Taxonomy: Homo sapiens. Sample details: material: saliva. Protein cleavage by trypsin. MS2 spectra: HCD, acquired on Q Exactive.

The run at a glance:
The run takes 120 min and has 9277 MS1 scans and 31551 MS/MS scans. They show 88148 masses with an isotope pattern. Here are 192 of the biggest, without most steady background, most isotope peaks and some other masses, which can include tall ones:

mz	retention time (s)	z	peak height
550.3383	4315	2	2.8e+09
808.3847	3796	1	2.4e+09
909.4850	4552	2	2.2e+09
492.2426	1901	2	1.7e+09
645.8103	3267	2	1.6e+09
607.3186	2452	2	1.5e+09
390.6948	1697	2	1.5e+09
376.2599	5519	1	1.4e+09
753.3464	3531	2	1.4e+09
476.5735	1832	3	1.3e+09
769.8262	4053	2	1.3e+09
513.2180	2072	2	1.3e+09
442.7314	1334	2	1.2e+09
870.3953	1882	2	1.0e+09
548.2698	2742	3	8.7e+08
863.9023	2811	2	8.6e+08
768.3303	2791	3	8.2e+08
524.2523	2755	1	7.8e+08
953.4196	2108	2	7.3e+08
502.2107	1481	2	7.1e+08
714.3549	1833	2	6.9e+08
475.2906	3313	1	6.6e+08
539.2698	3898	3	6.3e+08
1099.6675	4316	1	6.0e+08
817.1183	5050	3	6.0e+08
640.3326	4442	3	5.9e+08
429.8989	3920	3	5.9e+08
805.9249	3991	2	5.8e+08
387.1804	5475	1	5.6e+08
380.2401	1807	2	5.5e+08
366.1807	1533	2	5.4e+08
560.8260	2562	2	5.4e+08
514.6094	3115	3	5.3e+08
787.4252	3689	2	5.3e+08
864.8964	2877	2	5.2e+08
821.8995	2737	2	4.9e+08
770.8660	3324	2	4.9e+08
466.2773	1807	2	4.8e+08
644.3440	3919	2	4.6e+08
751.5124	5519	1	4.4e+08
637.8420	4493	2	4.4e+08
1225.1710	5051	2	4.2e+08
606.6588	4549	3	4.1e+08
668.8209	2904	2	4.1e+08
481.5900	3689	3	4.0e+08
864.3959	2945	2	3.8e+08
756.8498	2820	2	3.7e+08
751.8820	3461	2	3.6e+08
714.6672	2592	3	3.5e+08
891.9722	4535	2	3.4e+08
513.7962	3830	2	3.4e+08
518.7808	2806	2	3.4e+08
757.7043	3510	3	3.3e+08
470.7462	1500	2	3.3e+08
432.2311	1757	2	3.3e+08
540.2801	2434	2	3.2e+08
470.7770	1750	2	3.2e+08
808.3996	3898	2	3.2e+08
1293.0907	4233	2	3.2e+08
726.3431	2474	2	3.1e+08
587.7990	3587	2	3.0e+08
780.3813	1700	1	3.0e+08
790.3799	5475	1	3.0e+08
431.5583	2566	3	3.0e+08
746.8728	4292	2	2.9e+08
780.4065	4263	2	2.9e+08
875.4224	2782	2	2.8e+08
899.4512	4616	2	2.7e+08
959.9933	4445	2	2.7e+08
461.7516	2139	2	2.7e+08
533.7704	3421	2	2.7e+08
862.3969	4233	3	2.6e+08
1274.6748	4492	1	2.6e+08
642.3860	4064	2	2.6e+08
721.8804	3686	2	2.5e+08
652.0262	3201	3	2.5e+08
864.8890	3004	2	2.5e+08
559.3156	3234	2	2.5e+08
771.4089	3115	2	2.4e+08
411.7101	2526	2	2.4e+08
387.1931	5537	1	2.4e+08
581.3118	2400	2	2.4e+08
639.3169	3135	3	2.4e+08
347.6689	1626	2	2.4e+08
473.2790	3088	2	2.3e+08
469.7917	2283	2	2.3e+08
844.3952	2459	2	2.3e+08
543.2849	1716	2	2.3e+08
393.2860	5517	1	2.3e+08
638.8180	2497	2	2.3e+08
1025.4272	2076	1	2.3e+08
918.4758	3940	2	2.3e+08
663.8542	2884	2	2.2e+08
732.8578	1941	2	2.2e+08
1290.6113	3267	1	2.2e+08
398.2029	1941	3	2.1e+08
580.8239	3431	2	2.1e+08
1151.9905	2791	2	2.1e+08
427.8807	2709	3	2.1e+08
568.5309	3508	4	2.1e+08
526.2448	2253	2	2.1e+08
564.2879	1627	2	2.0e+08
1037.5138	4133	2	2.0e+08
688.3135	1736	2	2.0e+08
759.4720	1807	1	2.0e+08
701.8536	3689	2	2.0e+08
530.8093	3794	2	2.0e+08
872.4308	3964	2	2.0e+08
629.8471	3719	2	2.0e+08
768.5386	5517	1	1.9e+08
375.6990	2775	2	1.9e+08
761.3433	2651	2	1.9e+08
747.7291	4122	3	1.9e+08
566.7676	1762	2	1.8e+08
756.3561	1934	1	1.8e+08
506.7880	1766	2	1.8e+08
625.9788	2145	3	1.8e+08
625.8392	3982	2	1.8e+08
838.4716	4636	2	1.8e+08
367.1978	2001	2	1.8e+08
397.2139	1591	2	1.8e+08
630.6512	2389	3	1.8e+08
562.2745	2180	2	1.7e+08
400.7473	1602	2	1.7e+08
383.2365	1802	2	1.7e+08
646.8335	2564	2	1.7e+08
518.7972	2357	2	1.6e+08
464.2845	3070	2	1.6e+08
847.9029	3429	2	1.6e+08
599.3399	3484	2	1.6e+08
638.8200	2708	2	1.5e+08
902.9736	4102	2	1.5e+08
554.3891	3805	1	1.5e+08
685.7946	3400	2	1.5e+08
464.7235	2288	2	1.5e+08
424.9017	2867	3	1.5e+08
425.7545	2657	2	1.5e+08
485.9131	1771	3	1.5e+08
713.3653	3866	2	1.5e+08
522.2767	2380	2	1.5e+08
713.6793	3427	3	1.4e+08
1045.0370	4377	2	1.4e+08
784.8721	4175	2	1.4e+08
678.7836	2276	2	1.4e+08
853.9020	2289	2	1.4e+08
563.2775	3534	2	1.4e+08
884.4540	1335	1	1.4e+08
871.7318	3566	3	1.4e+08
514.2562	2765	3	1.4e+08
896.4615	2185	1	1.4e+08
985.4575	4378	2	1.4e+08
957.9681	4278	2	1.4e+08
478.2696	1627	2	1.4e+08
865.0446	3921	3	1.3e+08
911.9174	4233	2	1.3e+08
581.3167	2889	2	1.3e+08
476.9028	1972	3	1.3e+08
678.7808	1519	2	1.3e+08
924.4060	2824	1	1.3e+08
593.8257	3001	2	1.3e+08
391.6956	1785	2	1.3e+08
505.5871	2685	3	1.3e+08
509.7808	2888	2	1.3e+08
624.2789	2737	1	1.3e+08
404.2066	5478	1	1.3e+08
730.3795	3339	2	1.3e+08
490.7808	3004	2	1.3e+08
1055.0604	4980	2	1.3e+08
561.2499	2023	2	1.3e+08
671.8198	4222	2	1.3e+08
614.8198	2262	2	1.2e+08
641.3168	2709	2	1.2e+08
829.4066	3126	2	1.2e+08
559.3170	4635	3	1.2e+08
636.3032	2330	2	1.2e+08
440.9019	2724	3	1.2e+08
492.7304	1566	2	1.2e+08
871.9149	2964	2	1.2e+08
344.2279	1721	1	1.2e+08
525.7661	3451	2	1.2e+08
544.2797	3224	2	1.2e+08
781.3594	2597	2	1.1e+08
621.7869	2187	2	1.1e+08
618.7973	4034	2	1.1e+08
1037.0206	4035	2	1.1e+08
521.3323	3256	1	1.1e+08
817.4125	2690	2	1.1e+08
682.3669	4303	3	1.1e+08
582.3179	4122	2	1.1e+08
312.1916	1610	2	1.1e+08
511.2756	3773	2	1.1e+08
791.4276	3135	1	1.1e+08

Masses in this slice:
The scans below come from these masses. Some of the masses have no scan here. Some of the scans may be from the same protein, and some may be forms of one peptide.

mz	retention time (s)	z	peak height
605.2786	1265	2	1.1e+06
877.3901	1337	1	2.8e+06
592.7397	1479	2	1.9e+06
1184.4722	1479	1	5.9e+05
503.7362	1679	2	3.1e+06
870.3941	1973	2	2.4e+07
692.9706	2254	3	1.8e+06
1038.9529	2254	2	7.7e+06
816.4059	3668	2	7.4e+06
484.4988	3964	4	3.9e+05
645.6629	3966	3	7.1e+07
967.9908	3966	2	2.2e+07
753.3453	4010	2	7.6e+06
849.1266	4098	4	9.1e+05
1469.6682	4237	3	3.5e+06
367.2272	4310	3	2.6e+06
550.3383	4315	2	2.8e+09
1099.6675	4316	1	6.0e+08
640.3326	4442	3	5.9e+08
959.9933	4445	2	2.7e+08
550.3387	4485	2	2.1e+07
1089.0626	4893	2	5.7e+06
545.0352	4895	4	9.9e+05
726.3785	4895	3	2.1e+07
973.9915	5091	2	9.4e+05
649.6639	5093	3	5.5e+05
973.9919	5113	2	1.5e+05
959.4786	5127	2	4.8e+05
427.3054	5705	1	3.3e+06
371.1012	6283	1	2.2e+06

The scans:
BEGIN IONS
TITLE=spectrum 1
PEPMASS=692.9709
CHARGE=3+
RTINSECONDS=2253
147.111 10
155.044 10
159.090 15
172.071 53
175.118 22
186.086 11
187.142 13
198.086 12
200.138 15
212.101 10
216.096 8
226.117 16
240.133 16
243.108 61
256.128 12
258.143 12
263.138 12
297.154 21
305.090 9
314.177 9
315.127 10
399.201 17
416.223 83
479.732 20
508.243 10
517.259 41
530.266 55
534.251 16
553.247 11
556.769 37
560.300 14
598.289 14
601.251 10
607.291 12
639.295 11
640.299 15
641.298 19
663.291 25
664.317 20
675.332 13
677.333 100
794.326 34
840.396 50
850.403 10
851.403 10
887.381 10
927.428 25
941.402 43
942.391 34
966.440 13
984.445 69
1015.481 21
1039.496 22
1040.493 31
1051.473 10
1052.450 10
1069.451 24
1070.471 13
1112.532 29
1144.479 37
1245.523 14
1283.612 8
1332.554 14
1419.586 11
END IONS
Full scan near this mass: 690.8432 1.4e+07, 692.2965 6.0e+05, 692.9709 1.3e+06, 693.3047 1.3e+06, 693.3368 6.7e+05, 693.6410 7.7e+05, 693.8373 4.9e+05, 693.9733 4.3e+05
Rank 1: GNAVSAGTSSTC(+57.02)GSYFNPGSR
Conf.: almost certain
Source protein: Alpha-amylase 1A (AMY1A, P0DUB6) (or a close relative)
Peaks accounted for: b2-NH3 (155.04); b2 (172.07); y1 (175.12); int(NA) (186.09); int(SAG-H2O) (198.09); int(NP) (212.10); int(SAG) (216.10); int(AVS-H2O) (240.13); b3 (243.11); int(AVS) (258.14); int(C(+57.02)GS) (305.09); y4-NH3 (399.20); y4 (416.22); y5 (530.27); b8-H2O (640.30); y6 (677.33); y7 (840.40); y8 (927.43); y9-H2O (966.44); y9 (984.45); y10 (1144.48); y11 (1245.52); y12 (1332.55); y13 (1419.59)

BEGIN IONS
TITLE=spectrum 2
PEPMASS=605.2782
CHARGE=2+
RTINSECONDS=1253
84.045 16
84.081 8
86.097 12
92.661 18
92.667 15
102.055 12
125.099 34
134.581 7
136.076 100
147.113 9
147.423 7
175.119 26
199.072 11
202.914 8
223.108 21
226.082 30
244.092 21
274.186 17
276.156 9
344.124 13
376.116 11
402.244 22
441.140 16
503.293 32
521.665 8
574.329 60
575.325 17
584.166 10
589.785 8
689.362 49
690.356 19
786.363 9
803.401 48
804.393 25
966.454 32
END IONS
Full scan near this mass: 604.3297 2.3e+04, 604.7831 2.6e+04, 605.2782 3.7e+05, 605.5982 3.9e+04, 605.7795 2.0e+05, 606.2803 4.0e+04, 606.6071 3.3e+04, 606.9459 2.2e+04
Rank 1: ENYNDATQVR
Conf.: almost certain
Source protein: Alpha-amylase 1A (AMY1A, P0DUB6) (or a close relative)
Peaks accounted for: E-H2O immonium (84.05); a1 (102.06); Y immonium (136.08); y1 (175.12); b2-H2O (226.08); b2 (244.09); y2 (274.19); y3 (402.24); y4 (503.29); y5 (574.33); y6 (689.36); y7 (803.40); y8 (966.45)

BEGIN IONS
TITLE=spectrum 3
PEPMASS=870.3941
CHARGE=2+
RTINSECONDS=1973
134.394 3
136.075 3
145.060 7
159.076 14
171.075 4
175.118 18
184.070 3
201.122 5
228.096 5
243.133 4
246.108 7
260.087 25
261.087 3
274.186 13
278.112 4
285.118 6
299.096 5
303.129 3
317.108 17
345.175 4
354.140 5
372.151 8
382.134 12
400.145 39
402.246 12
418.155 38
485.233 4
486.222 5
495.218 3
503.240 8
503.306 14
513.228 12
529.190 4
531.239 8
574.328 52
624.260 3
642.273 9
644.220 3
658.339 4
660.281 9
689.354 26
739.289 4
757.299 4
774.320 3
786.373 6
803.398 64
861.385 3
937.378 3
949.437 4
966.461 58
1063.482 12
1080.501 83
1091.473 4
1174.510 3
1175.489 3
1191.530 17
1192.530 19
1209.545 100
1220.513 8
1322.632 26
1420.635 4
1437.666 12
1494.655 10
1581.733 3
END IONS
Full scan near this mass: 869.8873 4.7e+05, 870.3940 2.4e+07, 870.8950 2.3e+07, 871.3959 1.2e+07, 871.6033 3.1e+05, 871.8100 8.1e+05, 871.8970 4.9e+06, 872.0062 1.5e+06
Against scan 2, the neutral mass is about 530.23 Da heavier. The peaks in common include scan 2's y1, y2, y3, y5, y6, y7 and y8. Shifted by that mass: that scan's b2 to 774.32 (b8 here).
Rank 1: TGSGDIENYNDATQVR
Conf.: almost certain
Source protein: Alpha-amylase 1A (AMY1A, P0DUB6) (or a close relative)
Peaks accounted for: Y immonium (136.08); int(GS) (145.06); b2 (159.08); y1 (175.12); b3-H2O (228.10); int(IE) (243.13); b3 (246.11); int(SGD) (260.09); y2 (274.19); int(NY) (278.11); b4-H2O (285.12); b4 (303.13); int(GSGD) (317.11); b5-H2O (400.15); y3 (402.25); b5 (418.16); b6-H2O (513.23); b6 (531.24); y5 (574.33); b7-H2O (642.27); b7 (660.28); y6 (689.35); b8-NH3 (757.30); b8 (774.32); y7-NH3 (786.37); y7 (803.40); p-H2O++ (861.39); b9 (937.38); y8-NH3 (949.44); y8 (966.46); y9-NH3 (1063.48); y9 (1080.50); y10-H2O (1191.53); y10-H2O isotope (1192.53); y10 (1209.55); y11 (1322.63); y12-NH3 (1420.64); y12 (1437.67)

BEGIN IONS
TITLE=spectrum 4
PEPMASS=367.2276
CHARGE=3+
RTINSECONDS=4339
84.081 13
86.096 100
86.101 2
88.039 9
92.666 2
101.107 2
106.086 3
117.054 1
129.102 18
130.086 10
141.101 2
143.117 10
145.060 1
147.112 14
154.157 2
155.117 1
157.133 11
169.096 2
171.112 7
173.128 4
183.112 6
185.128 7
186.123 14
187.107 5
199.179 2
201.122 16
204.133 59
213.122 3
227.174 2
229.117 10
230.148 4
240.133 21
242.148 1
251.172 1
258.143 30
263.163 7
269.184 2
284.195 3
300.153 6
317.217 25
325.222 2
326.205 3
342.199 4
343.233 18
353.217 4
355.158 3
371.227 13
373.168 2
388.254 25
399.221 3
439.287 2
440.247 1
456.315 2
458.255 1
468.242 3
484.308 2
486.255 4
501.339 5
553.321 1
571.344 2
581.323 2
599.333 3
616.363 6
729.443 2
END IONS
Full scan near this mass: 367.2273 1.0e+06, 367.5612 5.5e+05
Rank 1: LSGLLDLALGK
Conf.: almost certain
Source protein: Alpha-amylase 1A (AMY1A, P0DUB6)
Peaks accounted for: K-NH3 immonium (84.08); L/I immonium (86.10); D immonium (88.04); K immonium (101.11); y1-H2O (129.10); y1-NH3 (130.09); int(GL-CO) (143.12); int(SG) (145.06); y1 (147.11); int(LA-CO) (157.13); int(GL) (171.11); a2 (173.13); b2-H2O (183.11); int(LA) (185.13); y2-H2O (186.12); y2-NH3 (187.11); int(LL-CO) (199.18); b2 (201.12); y2 (204.13); int(LL) (227.17); int(LD) (229.12); a3 (230.15); b3-H2O (240.13); int(ALG) (242.15); y5++ (251.17); b3 (258.14); int(GLL) (284.20); int(DLA) (300.15); y3 (317.22); int(LLD) (342.20); a4 (343.23); b4-H2O (353.22); b4 (371.23); y4 (388.25); int(GLLD) (399.22); a5 (456.32); b5 (484.31); y5 (501.34); a6 (571.34); b6-H2O (581.32); b6 (599.33); y6 (616.36); y7 (729.44)

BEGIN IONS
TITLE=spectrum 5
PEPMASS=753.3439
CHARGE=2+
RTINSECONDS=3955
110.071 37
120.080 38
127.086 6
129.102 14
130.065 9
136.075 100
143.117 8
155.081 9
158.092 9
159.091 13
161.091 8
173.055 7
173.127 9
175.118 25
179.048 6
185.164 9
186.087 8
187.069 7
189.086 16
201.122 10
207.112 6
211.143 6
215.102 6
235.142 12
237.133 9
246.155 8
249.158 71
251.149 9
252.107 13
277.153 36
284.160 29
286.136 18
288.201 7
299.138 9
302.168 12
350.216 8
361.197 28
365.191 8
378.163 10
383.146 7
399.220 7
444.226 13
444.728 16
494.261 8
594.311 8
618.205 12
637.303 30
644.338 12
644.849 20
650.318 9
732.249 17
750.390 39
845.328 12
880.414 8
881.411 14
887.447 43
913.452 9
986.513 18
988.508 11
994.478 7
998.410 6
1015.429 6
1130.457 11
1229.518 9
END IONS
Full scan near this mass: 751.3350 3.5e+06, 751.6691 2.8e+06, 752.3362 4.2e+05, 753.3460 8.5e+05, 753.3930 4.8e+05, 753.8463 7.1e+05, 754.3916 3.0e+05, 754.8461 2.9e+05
Rank 1: IYVDAVINHMC(+57.02)GN
Conf.: more likely than not
Source protein: Alpha-amylase 1A (AMY1A, P0DUB6) (or a close relative), if the peptide is right
Peaks accounted for: H immonium (110.07); Y immonium (136.08); y2-NH3 (173.06); a2 (249.16); b2 (277.15); int(VDA) (286.14); int(INH) (365.19); int(YVD) (378.16); int(NHM) (383.15); int(DAVI) (399.22); y5 (618.21); y6 (732.25); y7 (845.33); y9-NH3 (998.41); y9 (1015.43); y10 (1130.46); y11 (1229.52)

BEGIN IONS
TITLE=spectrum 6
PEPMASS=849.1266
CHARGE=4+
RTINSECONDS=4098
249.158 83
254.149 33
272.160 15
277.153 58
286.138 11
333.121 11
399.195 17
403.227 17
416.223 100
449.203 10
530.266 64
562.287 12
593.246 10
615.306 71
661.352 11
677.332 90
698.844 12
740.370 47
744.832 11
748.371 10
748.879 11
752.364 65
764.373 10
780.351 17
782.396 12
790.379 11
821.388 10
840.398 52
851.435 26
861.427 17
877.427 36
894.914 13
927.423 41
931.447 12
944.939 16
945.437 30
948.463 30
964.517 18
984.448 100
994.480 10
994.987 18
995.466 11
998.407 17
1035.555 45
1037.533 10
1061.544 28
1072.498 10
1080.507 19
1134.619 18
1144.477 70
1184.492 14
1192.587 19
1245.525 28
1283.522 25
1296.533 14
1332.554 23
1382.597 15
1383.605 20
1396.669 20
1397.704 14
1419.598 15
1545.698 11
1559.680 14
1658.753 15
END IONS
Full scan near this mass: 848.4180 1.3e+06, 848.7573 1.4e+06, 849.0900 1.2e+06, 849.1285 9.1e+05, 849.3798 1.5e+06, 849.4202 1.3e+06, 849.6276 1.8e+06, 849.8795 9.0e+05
Against scan 1, this peptide measures about 1316.59 Da heavier. Shared peaks include that scan's y6, y7, y8, y9, y10, y11, y12 and y13. Moved by the same mass: that scan's b3 to 1559.68 (b14 here).
Rank 1: IYVDAVIN(+0.98)HMC(+57.02)GNAVSAGTSSTC(+57.02)GSYFNPGSR
Conf.: more likely than not
Also possible: IYVDAVINHMC(+57.02)GN(+0.98)AVSAGTSSTC(+57.02)GSYFNPGSR, less likely
Localization is not certain.
Source protein: Alpha-amylase 1A (AMY1A, P0DUB6) (or a close relative)
Peaks accounted for (top candidate): a2 (249.16); b2 (277.15); int(VDA) (286.14); y4-NH3 (399.20); y4 (416.22); int(YVDA) (449.20); y5 (530.27); b5 (562.29); b6 (661.35); y6 (677.33); b13++ (744.83); b14++ (780.35); y7 (840.40); y8 (927.42); y9 (984.45); y10 (1144.48); y23++ (1184.49); y11 (1245.53); y12 (1332.55); y13 (1419.60); b14 (1559.68); b15 (1658.75)

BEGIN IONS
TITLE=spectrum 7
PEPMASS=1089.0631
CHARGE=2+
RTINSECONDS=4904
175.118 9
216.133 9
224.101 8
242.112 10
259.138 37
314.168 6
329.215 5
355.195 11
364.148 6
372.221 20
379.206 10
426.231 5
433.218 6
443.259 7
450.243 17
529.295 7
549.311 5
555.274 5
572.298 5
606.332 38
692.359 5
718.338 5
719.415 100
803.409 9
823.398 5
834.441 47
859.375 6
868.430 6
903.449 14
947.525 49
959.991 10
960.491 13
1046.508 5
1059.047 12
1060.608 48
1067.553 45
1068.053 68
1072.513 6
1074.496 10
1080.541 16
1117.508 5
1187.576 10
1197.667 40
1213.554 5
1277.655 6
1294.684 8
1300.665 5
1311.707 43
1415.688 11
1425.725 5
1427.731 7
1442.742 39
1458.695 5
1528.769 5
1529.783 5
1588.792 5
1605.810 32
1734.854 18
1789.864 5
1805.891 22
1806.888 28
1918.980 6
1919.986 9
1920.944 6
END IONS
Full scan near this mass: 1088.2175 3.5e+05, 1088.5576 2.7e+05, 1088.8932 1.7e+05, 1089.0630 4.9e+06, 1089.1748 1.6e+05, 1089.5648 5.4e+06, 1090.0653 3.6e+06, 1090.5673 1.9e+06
Rank 1: SK(+43.01)IAEYMNHLIDIGVAGFR
Conf.: highly likely
Source protein: Alpha-amylase 1A (AMY1A, P0DUB6) (or a close relative)
Peaks accounted for: y1 (175.12); b2-NH3 (242.11); b2 (259.14); int(IAE) (314.17); b3-NH3 (355.20); int(AEY) (364.15); b3 (372.22); y3 (379.21); b4-NH3 (426.23); y4-NH3 (433.22); b4 (443.26); y4 (450.24); y5 (549.31); b5-NH3 (555.27); b5 (572.30); y6 (606.33); b6-NH3 (718.34); y7 (719.42); y14++ (803.41); y8 (834.44); y16++ (903.45); y9 (947.53); y17++ (959.99); y17++ isotope (960.49); y10 (1060.61); p-NH3++ (1080.54); b9 (1117.51); y11 (1197.67); b10-NH3 (1213.55); y12-NH3 (1294.68); y12 (1311.71); y13-NH3 (1425.73); y13 (1442.74); b12 (1458.70); y14-NH3 (1588.79); y14 (1605.81); y15 (1734.85); y16 (1805.89); y16 isotope (1806.89); y17 (1918.98); y17 isotope (1919.99)

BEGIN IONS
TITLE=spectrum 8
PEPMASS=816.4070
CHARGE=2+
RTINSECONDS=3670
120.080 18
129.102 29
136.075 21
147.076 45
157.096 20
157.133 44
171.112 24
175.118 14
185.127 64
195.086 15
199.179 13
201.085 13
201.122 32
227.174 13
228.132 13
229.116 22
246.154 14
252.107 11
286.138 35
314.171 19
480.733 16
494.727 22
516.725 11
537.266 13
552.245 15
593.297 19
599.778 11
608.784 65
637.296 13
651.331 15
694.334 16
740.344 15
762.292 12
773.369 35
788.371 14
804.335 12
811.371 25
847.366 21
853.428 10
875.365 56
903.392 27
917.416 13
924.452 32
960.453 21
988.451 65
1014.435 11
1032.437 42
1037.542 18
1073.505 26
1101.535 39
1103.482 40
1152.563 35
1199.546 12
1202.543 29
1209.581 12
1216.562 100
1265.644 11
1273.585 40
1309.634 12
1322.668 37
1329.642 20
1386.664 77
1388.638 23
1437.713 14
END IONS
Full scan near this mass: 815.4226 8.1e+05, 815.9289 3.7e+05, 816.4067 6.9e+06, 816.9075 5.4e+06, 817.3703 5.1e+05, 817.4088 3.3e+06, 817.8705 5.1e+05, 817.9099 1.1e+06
Rank 1: IAEYM(+15.99)NHLIDIGVAG
Conf.: almost certain
Source protein: Alpha-amylase 1A (AMY1A, P0DUB6) (or a close relative)
Peaks accounted for: Y immonium (136.08); y2 (147.08); a2 (157.13); b2 (185.13); y3-H2O (228.13); int(DIG) (286.14); b3 (314.17); b8++ (494.73); b10-H2O++ (599.78); b10++ (608.78); b7-CH4SO (811.37); b7 (875.37); b8-CH4SO (924.45); a8 (960.45); b8 (988.45); b9-CH4SO (1037.54); b9 (1101.54); b10-CH4SO (1152.56); b10 (1216.56); b11-CH4SO (1265.64); b12-CH4SO (1322.67); b11 (1329.64); b12 (1386.66)

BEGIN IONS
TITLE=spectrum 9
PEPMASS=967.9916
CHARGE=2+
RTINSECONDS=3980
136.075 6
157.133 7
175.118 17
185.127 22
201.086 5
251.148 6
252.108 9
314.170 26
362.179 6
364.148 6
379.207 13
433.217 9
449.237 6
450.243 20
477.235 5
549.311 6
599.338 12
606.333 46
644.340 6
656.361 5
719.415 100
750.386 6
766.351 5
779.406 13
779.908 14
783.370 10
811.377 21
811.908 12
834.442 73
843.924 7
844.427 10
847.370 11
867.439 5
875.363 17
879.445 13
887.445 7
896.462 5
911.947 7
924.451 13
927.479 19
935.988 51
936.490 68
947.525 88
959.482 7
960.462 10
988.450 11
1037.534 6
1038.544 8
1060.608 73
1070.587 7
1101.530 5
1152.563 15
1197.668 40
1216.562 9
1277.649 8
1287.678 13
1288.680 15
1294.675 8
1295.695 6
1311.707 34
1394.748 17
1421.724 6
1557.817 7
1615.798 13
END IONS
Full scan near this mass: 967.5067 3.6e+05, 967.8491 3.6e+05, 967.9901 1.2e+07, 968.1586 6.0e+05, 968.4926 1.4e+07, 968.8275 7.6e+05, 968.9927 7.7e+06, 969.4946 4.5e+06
Against scan 8, this peptide measures about 303.17 Da heavier. The peaks in common include scan 8's b2, b3, b7, b8, b9 and b10. Moved by the same mass: scan 8's y2 to 450.24 (y4 here).
Rank 1: IAEYM(+15.99)NHLIDIGVAGFR
Conf.: almost certain
Source protein: Alpha-amylase 1A (AMY1A, P0DUB6) (or a close relative)
Peaks accounted for: Y immonium (136.08); a2 (157.13); y1 (175.12); b2 (185.13); int(AE) (201.09); int(HL) (251.15); int(NH) (252.11); b3 (314.17); y3-NH3 (362.18); int(AEY) (364.15); y3 (379.21); y4-NH3 (433.22); a4 (449.24); y4 (450.24); b4 (477.24); y5 (549.31); y11++ (599.34); y6 (606.33); y12++ (656.36); y7 (719.42); y8 (834.44); a7 (847.37); b7 (875.36); b8-CH4SO (924.45); p-CH4SO++ (935.99); p-CH4SO++ isotope (936.49); y9 (947.53); p-NH3++ (959.48); a8 (960.46); b8 (988.45); b9-CH4SO (1037.53); y10 (1060.61); b9 (1101.53); b10-CH4SO (1152.56); y11 (1197.67); b10 (1216.56); y12-NH3 (1294.68); y12 (1311.71); y13-CH4SO (1394.75); y14-CH4SO (1557.82)

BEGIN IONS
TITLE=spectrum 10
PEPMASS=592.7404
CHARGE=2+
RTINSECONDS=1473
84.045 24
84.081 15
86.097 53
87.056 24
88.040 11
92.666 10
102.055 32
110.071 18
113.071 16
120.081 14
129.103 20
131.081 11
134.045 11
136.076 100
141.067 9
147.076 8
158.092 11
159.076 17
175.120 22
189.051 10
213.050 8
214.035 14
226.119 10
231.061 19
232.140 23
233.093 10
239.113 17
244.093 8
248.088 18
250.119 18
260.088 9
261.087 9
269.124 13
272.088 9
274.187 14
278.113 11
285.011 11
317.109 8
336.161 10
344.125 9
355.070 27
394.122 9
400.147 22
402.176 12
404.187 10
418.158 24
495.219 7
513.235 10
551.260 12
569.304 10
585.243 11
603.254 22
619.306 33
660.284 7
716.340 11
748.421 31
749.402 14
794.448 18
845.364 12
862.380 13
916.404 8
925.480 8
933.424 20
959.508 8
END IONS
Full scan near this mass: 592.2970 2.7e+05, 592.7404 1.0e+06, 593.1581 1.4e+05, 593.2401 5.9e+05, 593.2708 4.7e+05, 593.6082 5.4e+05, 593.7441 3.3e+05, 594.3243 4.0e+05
Compared with scan 3, this peptide measures about 555.31 Da lighter. Recurring here: that scan's b2, b5 and b7. Moved by the same mass: that scan's y6 to 134.05 (y1 here), y7 to 248.09 (y2 here).
Rank 1: TGSGDIENYND
Conf.: almost certain
Source protein: Alpha-amylase 1A (AMY1A, P0DUB6) (or a close relative)
Peaks accounted for: E-H2O immonium (84.05); L/I immonium (86.10); N immonium (87.06); D immonium (88.04); E immonium (102.06); a2 (131.08); y1 (134.05); Y immonium (136.08); b2-H2O (141.07); b2 (159.08); y2-NH3 (231.06); y2 (248.09); int(SGD) (260.09); int(GSGD) (317.11); y3-NH3 (394.12); b5-H2O (400.15); b5 (418.16); b6-H2O (513.24); b7 (660.28)

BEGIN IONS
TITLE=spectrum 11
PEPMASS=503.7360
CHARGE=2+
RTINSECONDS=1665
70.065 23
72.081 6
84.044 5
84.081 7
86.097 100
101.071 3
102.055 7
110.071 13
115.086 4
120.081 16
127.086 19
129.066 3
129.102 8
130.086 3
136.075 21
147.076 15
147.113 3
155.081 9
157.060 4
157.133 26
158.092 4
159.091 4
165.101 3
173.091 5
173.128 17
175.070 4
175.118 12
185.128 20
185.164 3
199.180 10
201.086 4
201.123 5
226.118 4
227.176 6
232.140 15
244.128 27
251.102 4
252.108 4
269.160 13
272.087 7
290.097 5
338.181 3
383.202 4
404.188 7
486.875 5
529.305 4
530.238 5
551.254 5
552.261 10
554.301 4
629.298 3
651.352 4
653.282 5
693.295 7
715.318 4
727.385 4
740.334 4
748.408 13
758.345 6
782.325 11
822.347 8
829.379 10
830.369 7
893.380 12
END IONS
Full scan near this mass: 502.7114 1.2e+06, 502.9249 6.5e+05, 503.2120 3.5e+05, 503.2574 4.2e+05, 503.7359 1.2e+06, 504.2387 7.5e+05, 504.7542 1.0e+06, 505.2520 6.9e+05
Compared with scan 9, the neutral mass is about 928.51 Da lighter. Shared peaks include scan 9's b2. Moved by the same mass: that scan's y11 to 269.16 (y2 here), y12 to 383.20 (y3 here).
Rank 1: IAEYM(+15.99)NHL
Conf.: highly likely
Source protein: Alpha-amylase 1A (AMY1A, P0DUB6) (or a close relative)
Peaks accounted for: E-H2O immonium (84.04); L/I immonium (86.10); E immonium (102.06); H immonium (110.07); Y immonium (136.08); a2 (157.13); b2 (185.13); y2 (269.16); y3 (383.20); y4 (530.24); y5 (693.30); y6-CH4SO (758.35); y6 (822.35); y7-CH4SO (829.38); y7 (893.38)

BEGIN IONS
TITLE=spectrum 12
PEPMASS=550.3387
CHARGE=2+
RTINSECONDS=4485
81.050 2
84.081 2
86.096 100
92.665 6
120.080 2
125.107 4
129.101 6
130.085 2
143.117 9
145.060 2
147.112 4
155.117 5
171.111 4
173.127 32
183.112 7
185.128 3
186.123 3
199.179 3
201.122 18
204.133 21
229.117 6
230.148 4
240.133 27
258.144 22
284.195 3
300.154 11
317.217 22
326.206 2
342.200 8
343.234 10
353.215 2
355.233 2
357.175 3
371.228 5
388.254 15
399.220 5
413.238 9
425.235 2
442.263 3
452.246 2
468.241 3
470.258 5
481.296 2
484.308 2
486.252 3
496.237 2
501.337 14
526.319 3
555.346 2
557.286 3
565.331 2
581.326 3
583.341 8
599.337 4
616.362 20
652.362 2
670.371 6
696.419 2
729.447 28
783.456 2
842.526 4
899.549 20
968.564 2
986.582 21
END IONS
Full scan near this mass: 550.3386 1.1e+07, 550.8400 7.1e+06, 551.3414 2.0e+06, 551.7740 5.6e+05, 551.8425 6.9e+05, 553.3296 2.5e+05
The same neutral mass as scan 4, at another charge, but 2 min later. Shared peaks include that scan's b6, y1, y2, y3, y4, y5, y6 and y7.
Rank 1: LSGLLDLALGK
Conf.: almost certain
Source protein: Alpha-amylase 1A (AMY1A, P0DUB6)
Peaks accounted for: K-NH3 immonium (84.08); L/I immonium (86.10); y1-H2O (129.10); y1-NH3 (130.09); int(GL-CO) (143.12); int(SG) (145.06); y1 (147.11); int(GL) (171.11); a2 (173.13); b2-H2O (183.11); int(LA) (185.13); y2-H2O (186.12); b2 (201.12); y2 (204.13); int(LD) (229.12); a3 (230.15); b3-H2O (240.13); b3 (258.14); int(GLL) (284.20); int(DLA) (300.15); y3 (317.22); int(LLD) (342.20); a4 (343.23); b4-H2O (353.22); int(LALG) (355.23); b4 (371.23); y4 (388.25); int(GLLD) (399.22); int(LDLA) (413.24); b5 (484.31); y5 (501.34); b6-H2O (581.33); b6 (599.34); y6 (616.36); y7 (729.45); b8 (783.46); y8 (842.53); y9 (899.55); y10-H2O (968.56); y10 (986.58)

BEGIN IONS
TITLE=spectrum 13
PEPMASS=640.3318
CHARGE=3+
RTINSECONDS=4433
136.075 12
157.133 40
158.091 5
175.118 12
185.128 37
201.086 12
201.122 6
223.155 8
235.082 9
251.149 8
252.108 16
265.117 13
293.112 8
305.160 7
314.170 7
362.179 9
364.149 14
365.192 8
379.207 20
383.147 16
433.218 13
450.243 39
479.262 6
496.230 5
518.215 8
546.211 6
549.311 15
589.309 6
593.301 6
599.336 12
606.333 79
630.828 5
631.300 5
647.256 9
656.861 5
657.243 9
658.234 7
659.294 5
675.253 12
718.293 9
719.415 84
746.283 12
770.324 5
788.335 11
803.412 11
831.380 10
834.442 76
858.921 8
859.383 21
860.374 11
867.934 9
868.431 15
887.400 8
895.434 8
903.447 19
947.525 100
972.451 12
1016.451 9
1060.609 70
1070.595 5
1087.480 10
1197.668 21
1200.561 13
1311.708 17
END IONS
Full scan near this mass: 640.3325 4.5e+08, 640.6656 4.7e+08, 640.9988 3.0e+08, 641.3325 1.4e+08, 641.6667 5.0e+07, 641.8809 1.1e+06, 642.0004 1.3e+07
Relative to scan 9, this peptide measures about 16.00 Da lighter. Shared peaks include that scan's y6, y7, y8, y9, y10, y11, y11++ and y12. Shifted by that mass: that scan's b8 to 972.45, b10 to 1200.56.
Rank 1: IAEYMNHLIDIGVAGFR
Conf.: almost certain
Source protein: Alpha-amylase 1A (AMY1A, P0DUB6) (or a close relative)
Peaks accounted for: Y immonium (136.08); a2 (157.13); y1-NH3 (158.09); y1 (175.12); b2 (185.13); int(AE) (201.09); int(HL-CO) (223.16); int(HL) (251.15); int(NH) (252.11); int(EY-CO) (265.12); int(EY) (293.11); y2-NH3 (305.16); b3 (314.17); y3-NH3 (362.18); int(AEY) (364.15); int(NHL) (365.19); y3 (379.21); int(MNH) (383.15); y4-NH3 (433.22); y4 (450.24); int(HLID) (479.26); int(MNHL) (496.23); int(YMNH) (546.21); y5 (549.31); y6-NH3 (589.31); y11++ (599.34); y6 (606.33); y7 (719.42); y14++ (803.41); y8 (834.44); y15-H2O++ (858.92); y15++ (867.93); y15++ isotope (868.43); y16++ (903.45); y9 (947.53); b8 (972.45); y10 (1060.61); y11 (1197.67); b10 (1200.56); y12 (1311.71)

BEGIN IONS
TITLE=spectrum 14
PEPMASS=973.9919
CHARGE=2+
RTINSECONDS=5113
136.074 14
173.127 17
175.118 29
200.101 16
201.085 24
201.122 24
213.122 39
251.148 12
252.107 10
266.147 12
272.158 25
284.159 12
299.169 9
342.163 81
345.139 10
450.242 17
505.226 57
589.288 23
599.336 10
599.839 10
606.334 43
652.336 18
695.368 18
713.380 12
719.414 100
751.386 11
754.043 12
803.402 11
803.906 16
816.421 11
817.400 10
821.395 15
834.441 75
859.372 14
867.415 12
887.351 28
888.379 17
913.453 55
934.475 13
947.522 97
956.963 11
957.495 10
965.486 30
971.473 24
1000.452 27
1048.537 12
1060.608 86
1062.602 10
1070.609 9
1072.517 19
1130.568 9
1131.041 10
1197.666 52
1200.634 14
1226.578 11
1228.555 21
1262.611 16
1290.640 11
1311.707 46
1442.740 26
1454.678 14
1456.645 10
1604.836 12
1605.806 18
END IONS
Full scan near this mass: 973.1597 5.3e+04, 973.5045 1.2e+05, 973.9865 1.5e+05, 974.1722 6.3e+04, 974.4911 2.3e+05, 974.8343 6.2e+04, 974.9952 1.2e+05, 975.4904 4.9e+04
Relative to scan 13, the neutral mass is about 28.00 Da heavier. Recurring here: that scan's y7, y8, y9, y10, y11, y11++, y12 and y14++. Shifted by that mass: scan 13's b2 to 213.12, b3 to 342.16, b8 to 1000.45, b10 to 1228.56.
Rank 1: (+27.99)-IAEYMNHLIDIGVAGFR
Conf.: highly likely
Source protein: Alpha-amylase 1A (AMY1A, P0DUB6) (or a close relative)
Peaks accounted for: Y immonium (136.07); y1 (175.12); int(AE) (201.09); b2 (213.12); int(HL) (251.15); int(NH) (252.11); b3 (342.16); y4 (450.24); b4 (505.23); y11++ (599.34); y11++ isotope (599.84); y6 (606.33); y7 (719.41); y14++ (803.40); y14++ isotope (803.91); y8 (834.44); y9 (947.52); b8 (1000.45); y10 (1060.61); y11 (1197.67); b10 (1228.56); y12 (1311.71); y13 (1442.74); y14 (1605.81)

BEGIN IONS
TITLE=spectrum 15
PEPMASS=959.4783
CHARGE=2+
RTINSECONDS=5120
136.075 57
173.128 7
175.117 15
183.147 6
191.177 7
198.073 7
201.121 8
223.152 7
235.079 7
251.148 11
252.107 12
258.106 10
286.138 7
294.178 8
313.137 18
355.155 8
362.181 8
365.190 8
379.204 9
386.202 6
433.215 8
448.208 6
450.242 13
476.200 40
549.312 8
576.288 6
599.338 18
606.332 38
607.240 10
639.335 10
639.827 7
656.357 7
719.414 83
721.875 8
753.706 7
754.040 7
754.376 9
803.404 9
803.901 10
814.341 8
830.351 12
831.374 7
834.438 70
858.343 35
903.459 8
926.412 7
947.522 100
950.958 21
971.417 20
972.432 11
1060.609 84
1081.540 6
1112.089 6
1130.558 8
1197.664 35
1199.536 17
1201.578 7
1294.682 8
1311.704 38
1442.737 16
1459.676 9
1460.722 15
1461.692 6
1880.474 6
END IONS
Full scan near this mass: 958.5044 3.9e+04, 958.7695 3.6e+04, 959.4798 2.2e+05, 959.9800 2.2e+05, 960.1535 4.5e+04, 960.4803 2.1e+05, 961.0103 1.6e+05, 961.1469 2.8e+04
Rank 1: unassigned

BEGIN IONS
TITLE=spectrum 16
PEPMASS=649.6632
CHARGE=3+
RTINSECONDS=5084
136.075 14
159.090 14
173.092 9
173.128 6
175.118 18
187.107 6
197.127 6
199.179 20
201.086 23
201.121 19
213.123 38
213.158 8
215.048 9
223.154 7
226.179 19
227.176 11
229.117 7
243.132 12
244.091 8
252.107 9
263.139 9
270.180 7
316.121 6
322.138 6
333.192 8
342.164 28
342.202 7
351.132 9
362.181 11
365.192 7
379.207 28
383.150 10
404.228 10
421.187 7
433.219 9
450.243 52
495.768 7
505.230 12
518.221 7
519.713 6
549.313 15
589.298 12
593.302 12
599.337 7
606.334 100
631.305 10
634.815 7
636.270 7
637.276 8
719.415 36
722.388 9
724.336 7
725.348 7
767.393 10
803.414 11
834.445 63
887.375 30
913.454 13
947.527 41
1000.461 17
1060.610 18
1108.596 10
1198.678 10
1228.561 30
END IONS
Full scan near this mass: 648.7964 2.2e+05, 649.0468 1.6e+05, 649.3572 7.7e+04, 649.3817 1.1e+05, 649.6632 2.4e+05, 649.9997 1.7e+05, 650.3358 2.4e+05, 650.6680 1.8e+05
Same neutral mass as scan 14, at another charge and at about the same time. The peaks in common include scan 14's y4, y6, y7, y8, y9, y10, y11++ and y14++.
Rank 1: (+27.99)-IAEYMNHLIDIGVAGFR
Conf.: highly likely
Source protein: Alpha-amylase 1A (AMY1A, P0DUB6) (or a close relative)
Peaks accounted for: Y immonium (136.08); int(AE-CO) (173.09); y1 (175.12); int(LI-CO) (199.18); int(AE) (201.09); int(ID-CO) (201.12); b2 (213.12); int(LI) (227.18); int(ID) (229.12); int(NH) (252.11); int(IGV) (270.18); b3 (342.16); int(LID) (342.20); y3-NH3 (362.18); int(NHL) (365.19); y3 (379.21); int(MNH) (383.15); y4-NH3 (433.22); y4 (450.24); b4 (505.23); y5 (549.31); y6-NH3 (589.30); y11++ (599.34); y6 (606.33); b5 (636.27); y7 (719.42); y14++ (803.41); y8 (834.45); b7 (887.38); y9 (947.53); b8 (1000.46); y10 (1060.61); b10 (1228.56)

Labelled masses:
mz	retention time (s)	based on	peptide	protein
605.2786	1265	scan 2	ENYNDATQVR	AMY1A (or a close relative)
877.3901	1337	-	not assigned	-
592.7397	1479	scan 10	TGSGDIENYND	AMY1A (or a close relative)
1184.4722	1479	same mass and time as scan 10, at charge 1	TGSGDIENYND	AMY1A (or a close relative)
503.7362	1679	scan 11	IAEYM(+15.99)NHL	AMY1A (or a close relative)
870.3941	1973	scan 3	TGSGDIENYNDATQVR	AMY1A (or a close relative)
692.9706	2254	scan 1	GNAVSAGTSSTC(+57.02)GSYFNPGSR	AMY1A (or a close relative)
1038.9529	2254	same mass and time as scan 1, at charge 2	GNAVSAGTSSTC(+57.02)GSYFNPGSR	AMY1A (or a close relative)
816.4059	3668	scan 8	IAEYM(+15.99)NHLIDIGVAG	AMY1A (or a close relative)
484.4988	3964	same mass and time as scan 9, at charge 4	IAEYM(+15.99)NHLIDIGVAGFR	AMY1A (or a close relative)
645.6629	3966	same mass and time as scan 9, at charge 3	IAEYM(+15.99)NHLIDIGVAGFR	AMY1A (or a close relative)
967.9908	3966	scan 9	IAEYM(+15.99)NHLIDIGVAGFR	AMY1A (or a close relative)
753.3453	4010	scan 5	IYVDAVINHMC(+57.02)GN (uncertain)	AMY1A (or a close relative), if the peptide is right
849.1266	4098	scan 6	IYVDAVIN(+0.98)HMC(+57.02)GNAVSAGTSSTC(+57.02)GSYFNPGSR (site uncertain)	AMY1A (or a close relative)
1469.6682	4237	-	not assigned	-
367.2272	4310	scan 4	LSGLLDLALGK	AMY1A
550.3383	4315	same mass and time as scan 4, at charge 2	LSGLLDLALGK	AMY1A
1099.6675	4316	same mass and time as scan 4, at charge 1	LSGLLDLALGK	AMY1A
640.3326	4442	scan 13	IAEYMNHLIDIGVAGFR	AMY1A (or a close relative)
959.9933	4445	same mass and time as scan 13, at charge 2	IAEYMNHLIDIGVAGFR	AMY1A (or a close relative)
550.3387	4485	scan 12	LSGLLDLALGK	AMY1A
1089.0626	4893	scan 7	SK(+43.01)IAEYMNHLIDIGVAGFR	AMY1A (or a close relative)
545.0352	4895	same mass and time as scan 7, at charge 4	SK(+43.01)IAEYMNHLIDIGVAGFR	AMY1A (or a close relative)
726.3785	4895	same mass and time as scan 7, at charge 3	SK(+43.01)IAEYMNHLIDIGVAGFR	AMY1A (or a close relative)
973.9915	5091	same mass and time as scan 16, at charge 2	(+27.99)-IAEYMNHLIDIGVAGFR	AMY1A (or a close relative)
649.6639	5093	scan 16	(+27.99)-IAEYMNHLIDIGVAGFR	AMY1A (or a close relative)
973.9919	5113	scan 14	(+27.99)-IAEYMNHLIDIGVAGFR	AMY1A (or a close relative)
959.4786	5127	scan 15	not assigned	-
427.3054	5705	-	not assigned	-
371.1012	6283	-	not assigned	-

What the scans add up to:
- Scans 1, 2, 3, 4, 6, 7, 8, 9, 10, 11, 12, 13, 14 and 16: 10 peptides of Alpha-amylase 1A (AMY1A, P0DUB6). These scans cover residues 108-139, 158-173, 177-187 and 192-210 of its 511 residues. 9 of the peptides could also come from a close relative. Scan 5 may belong here too.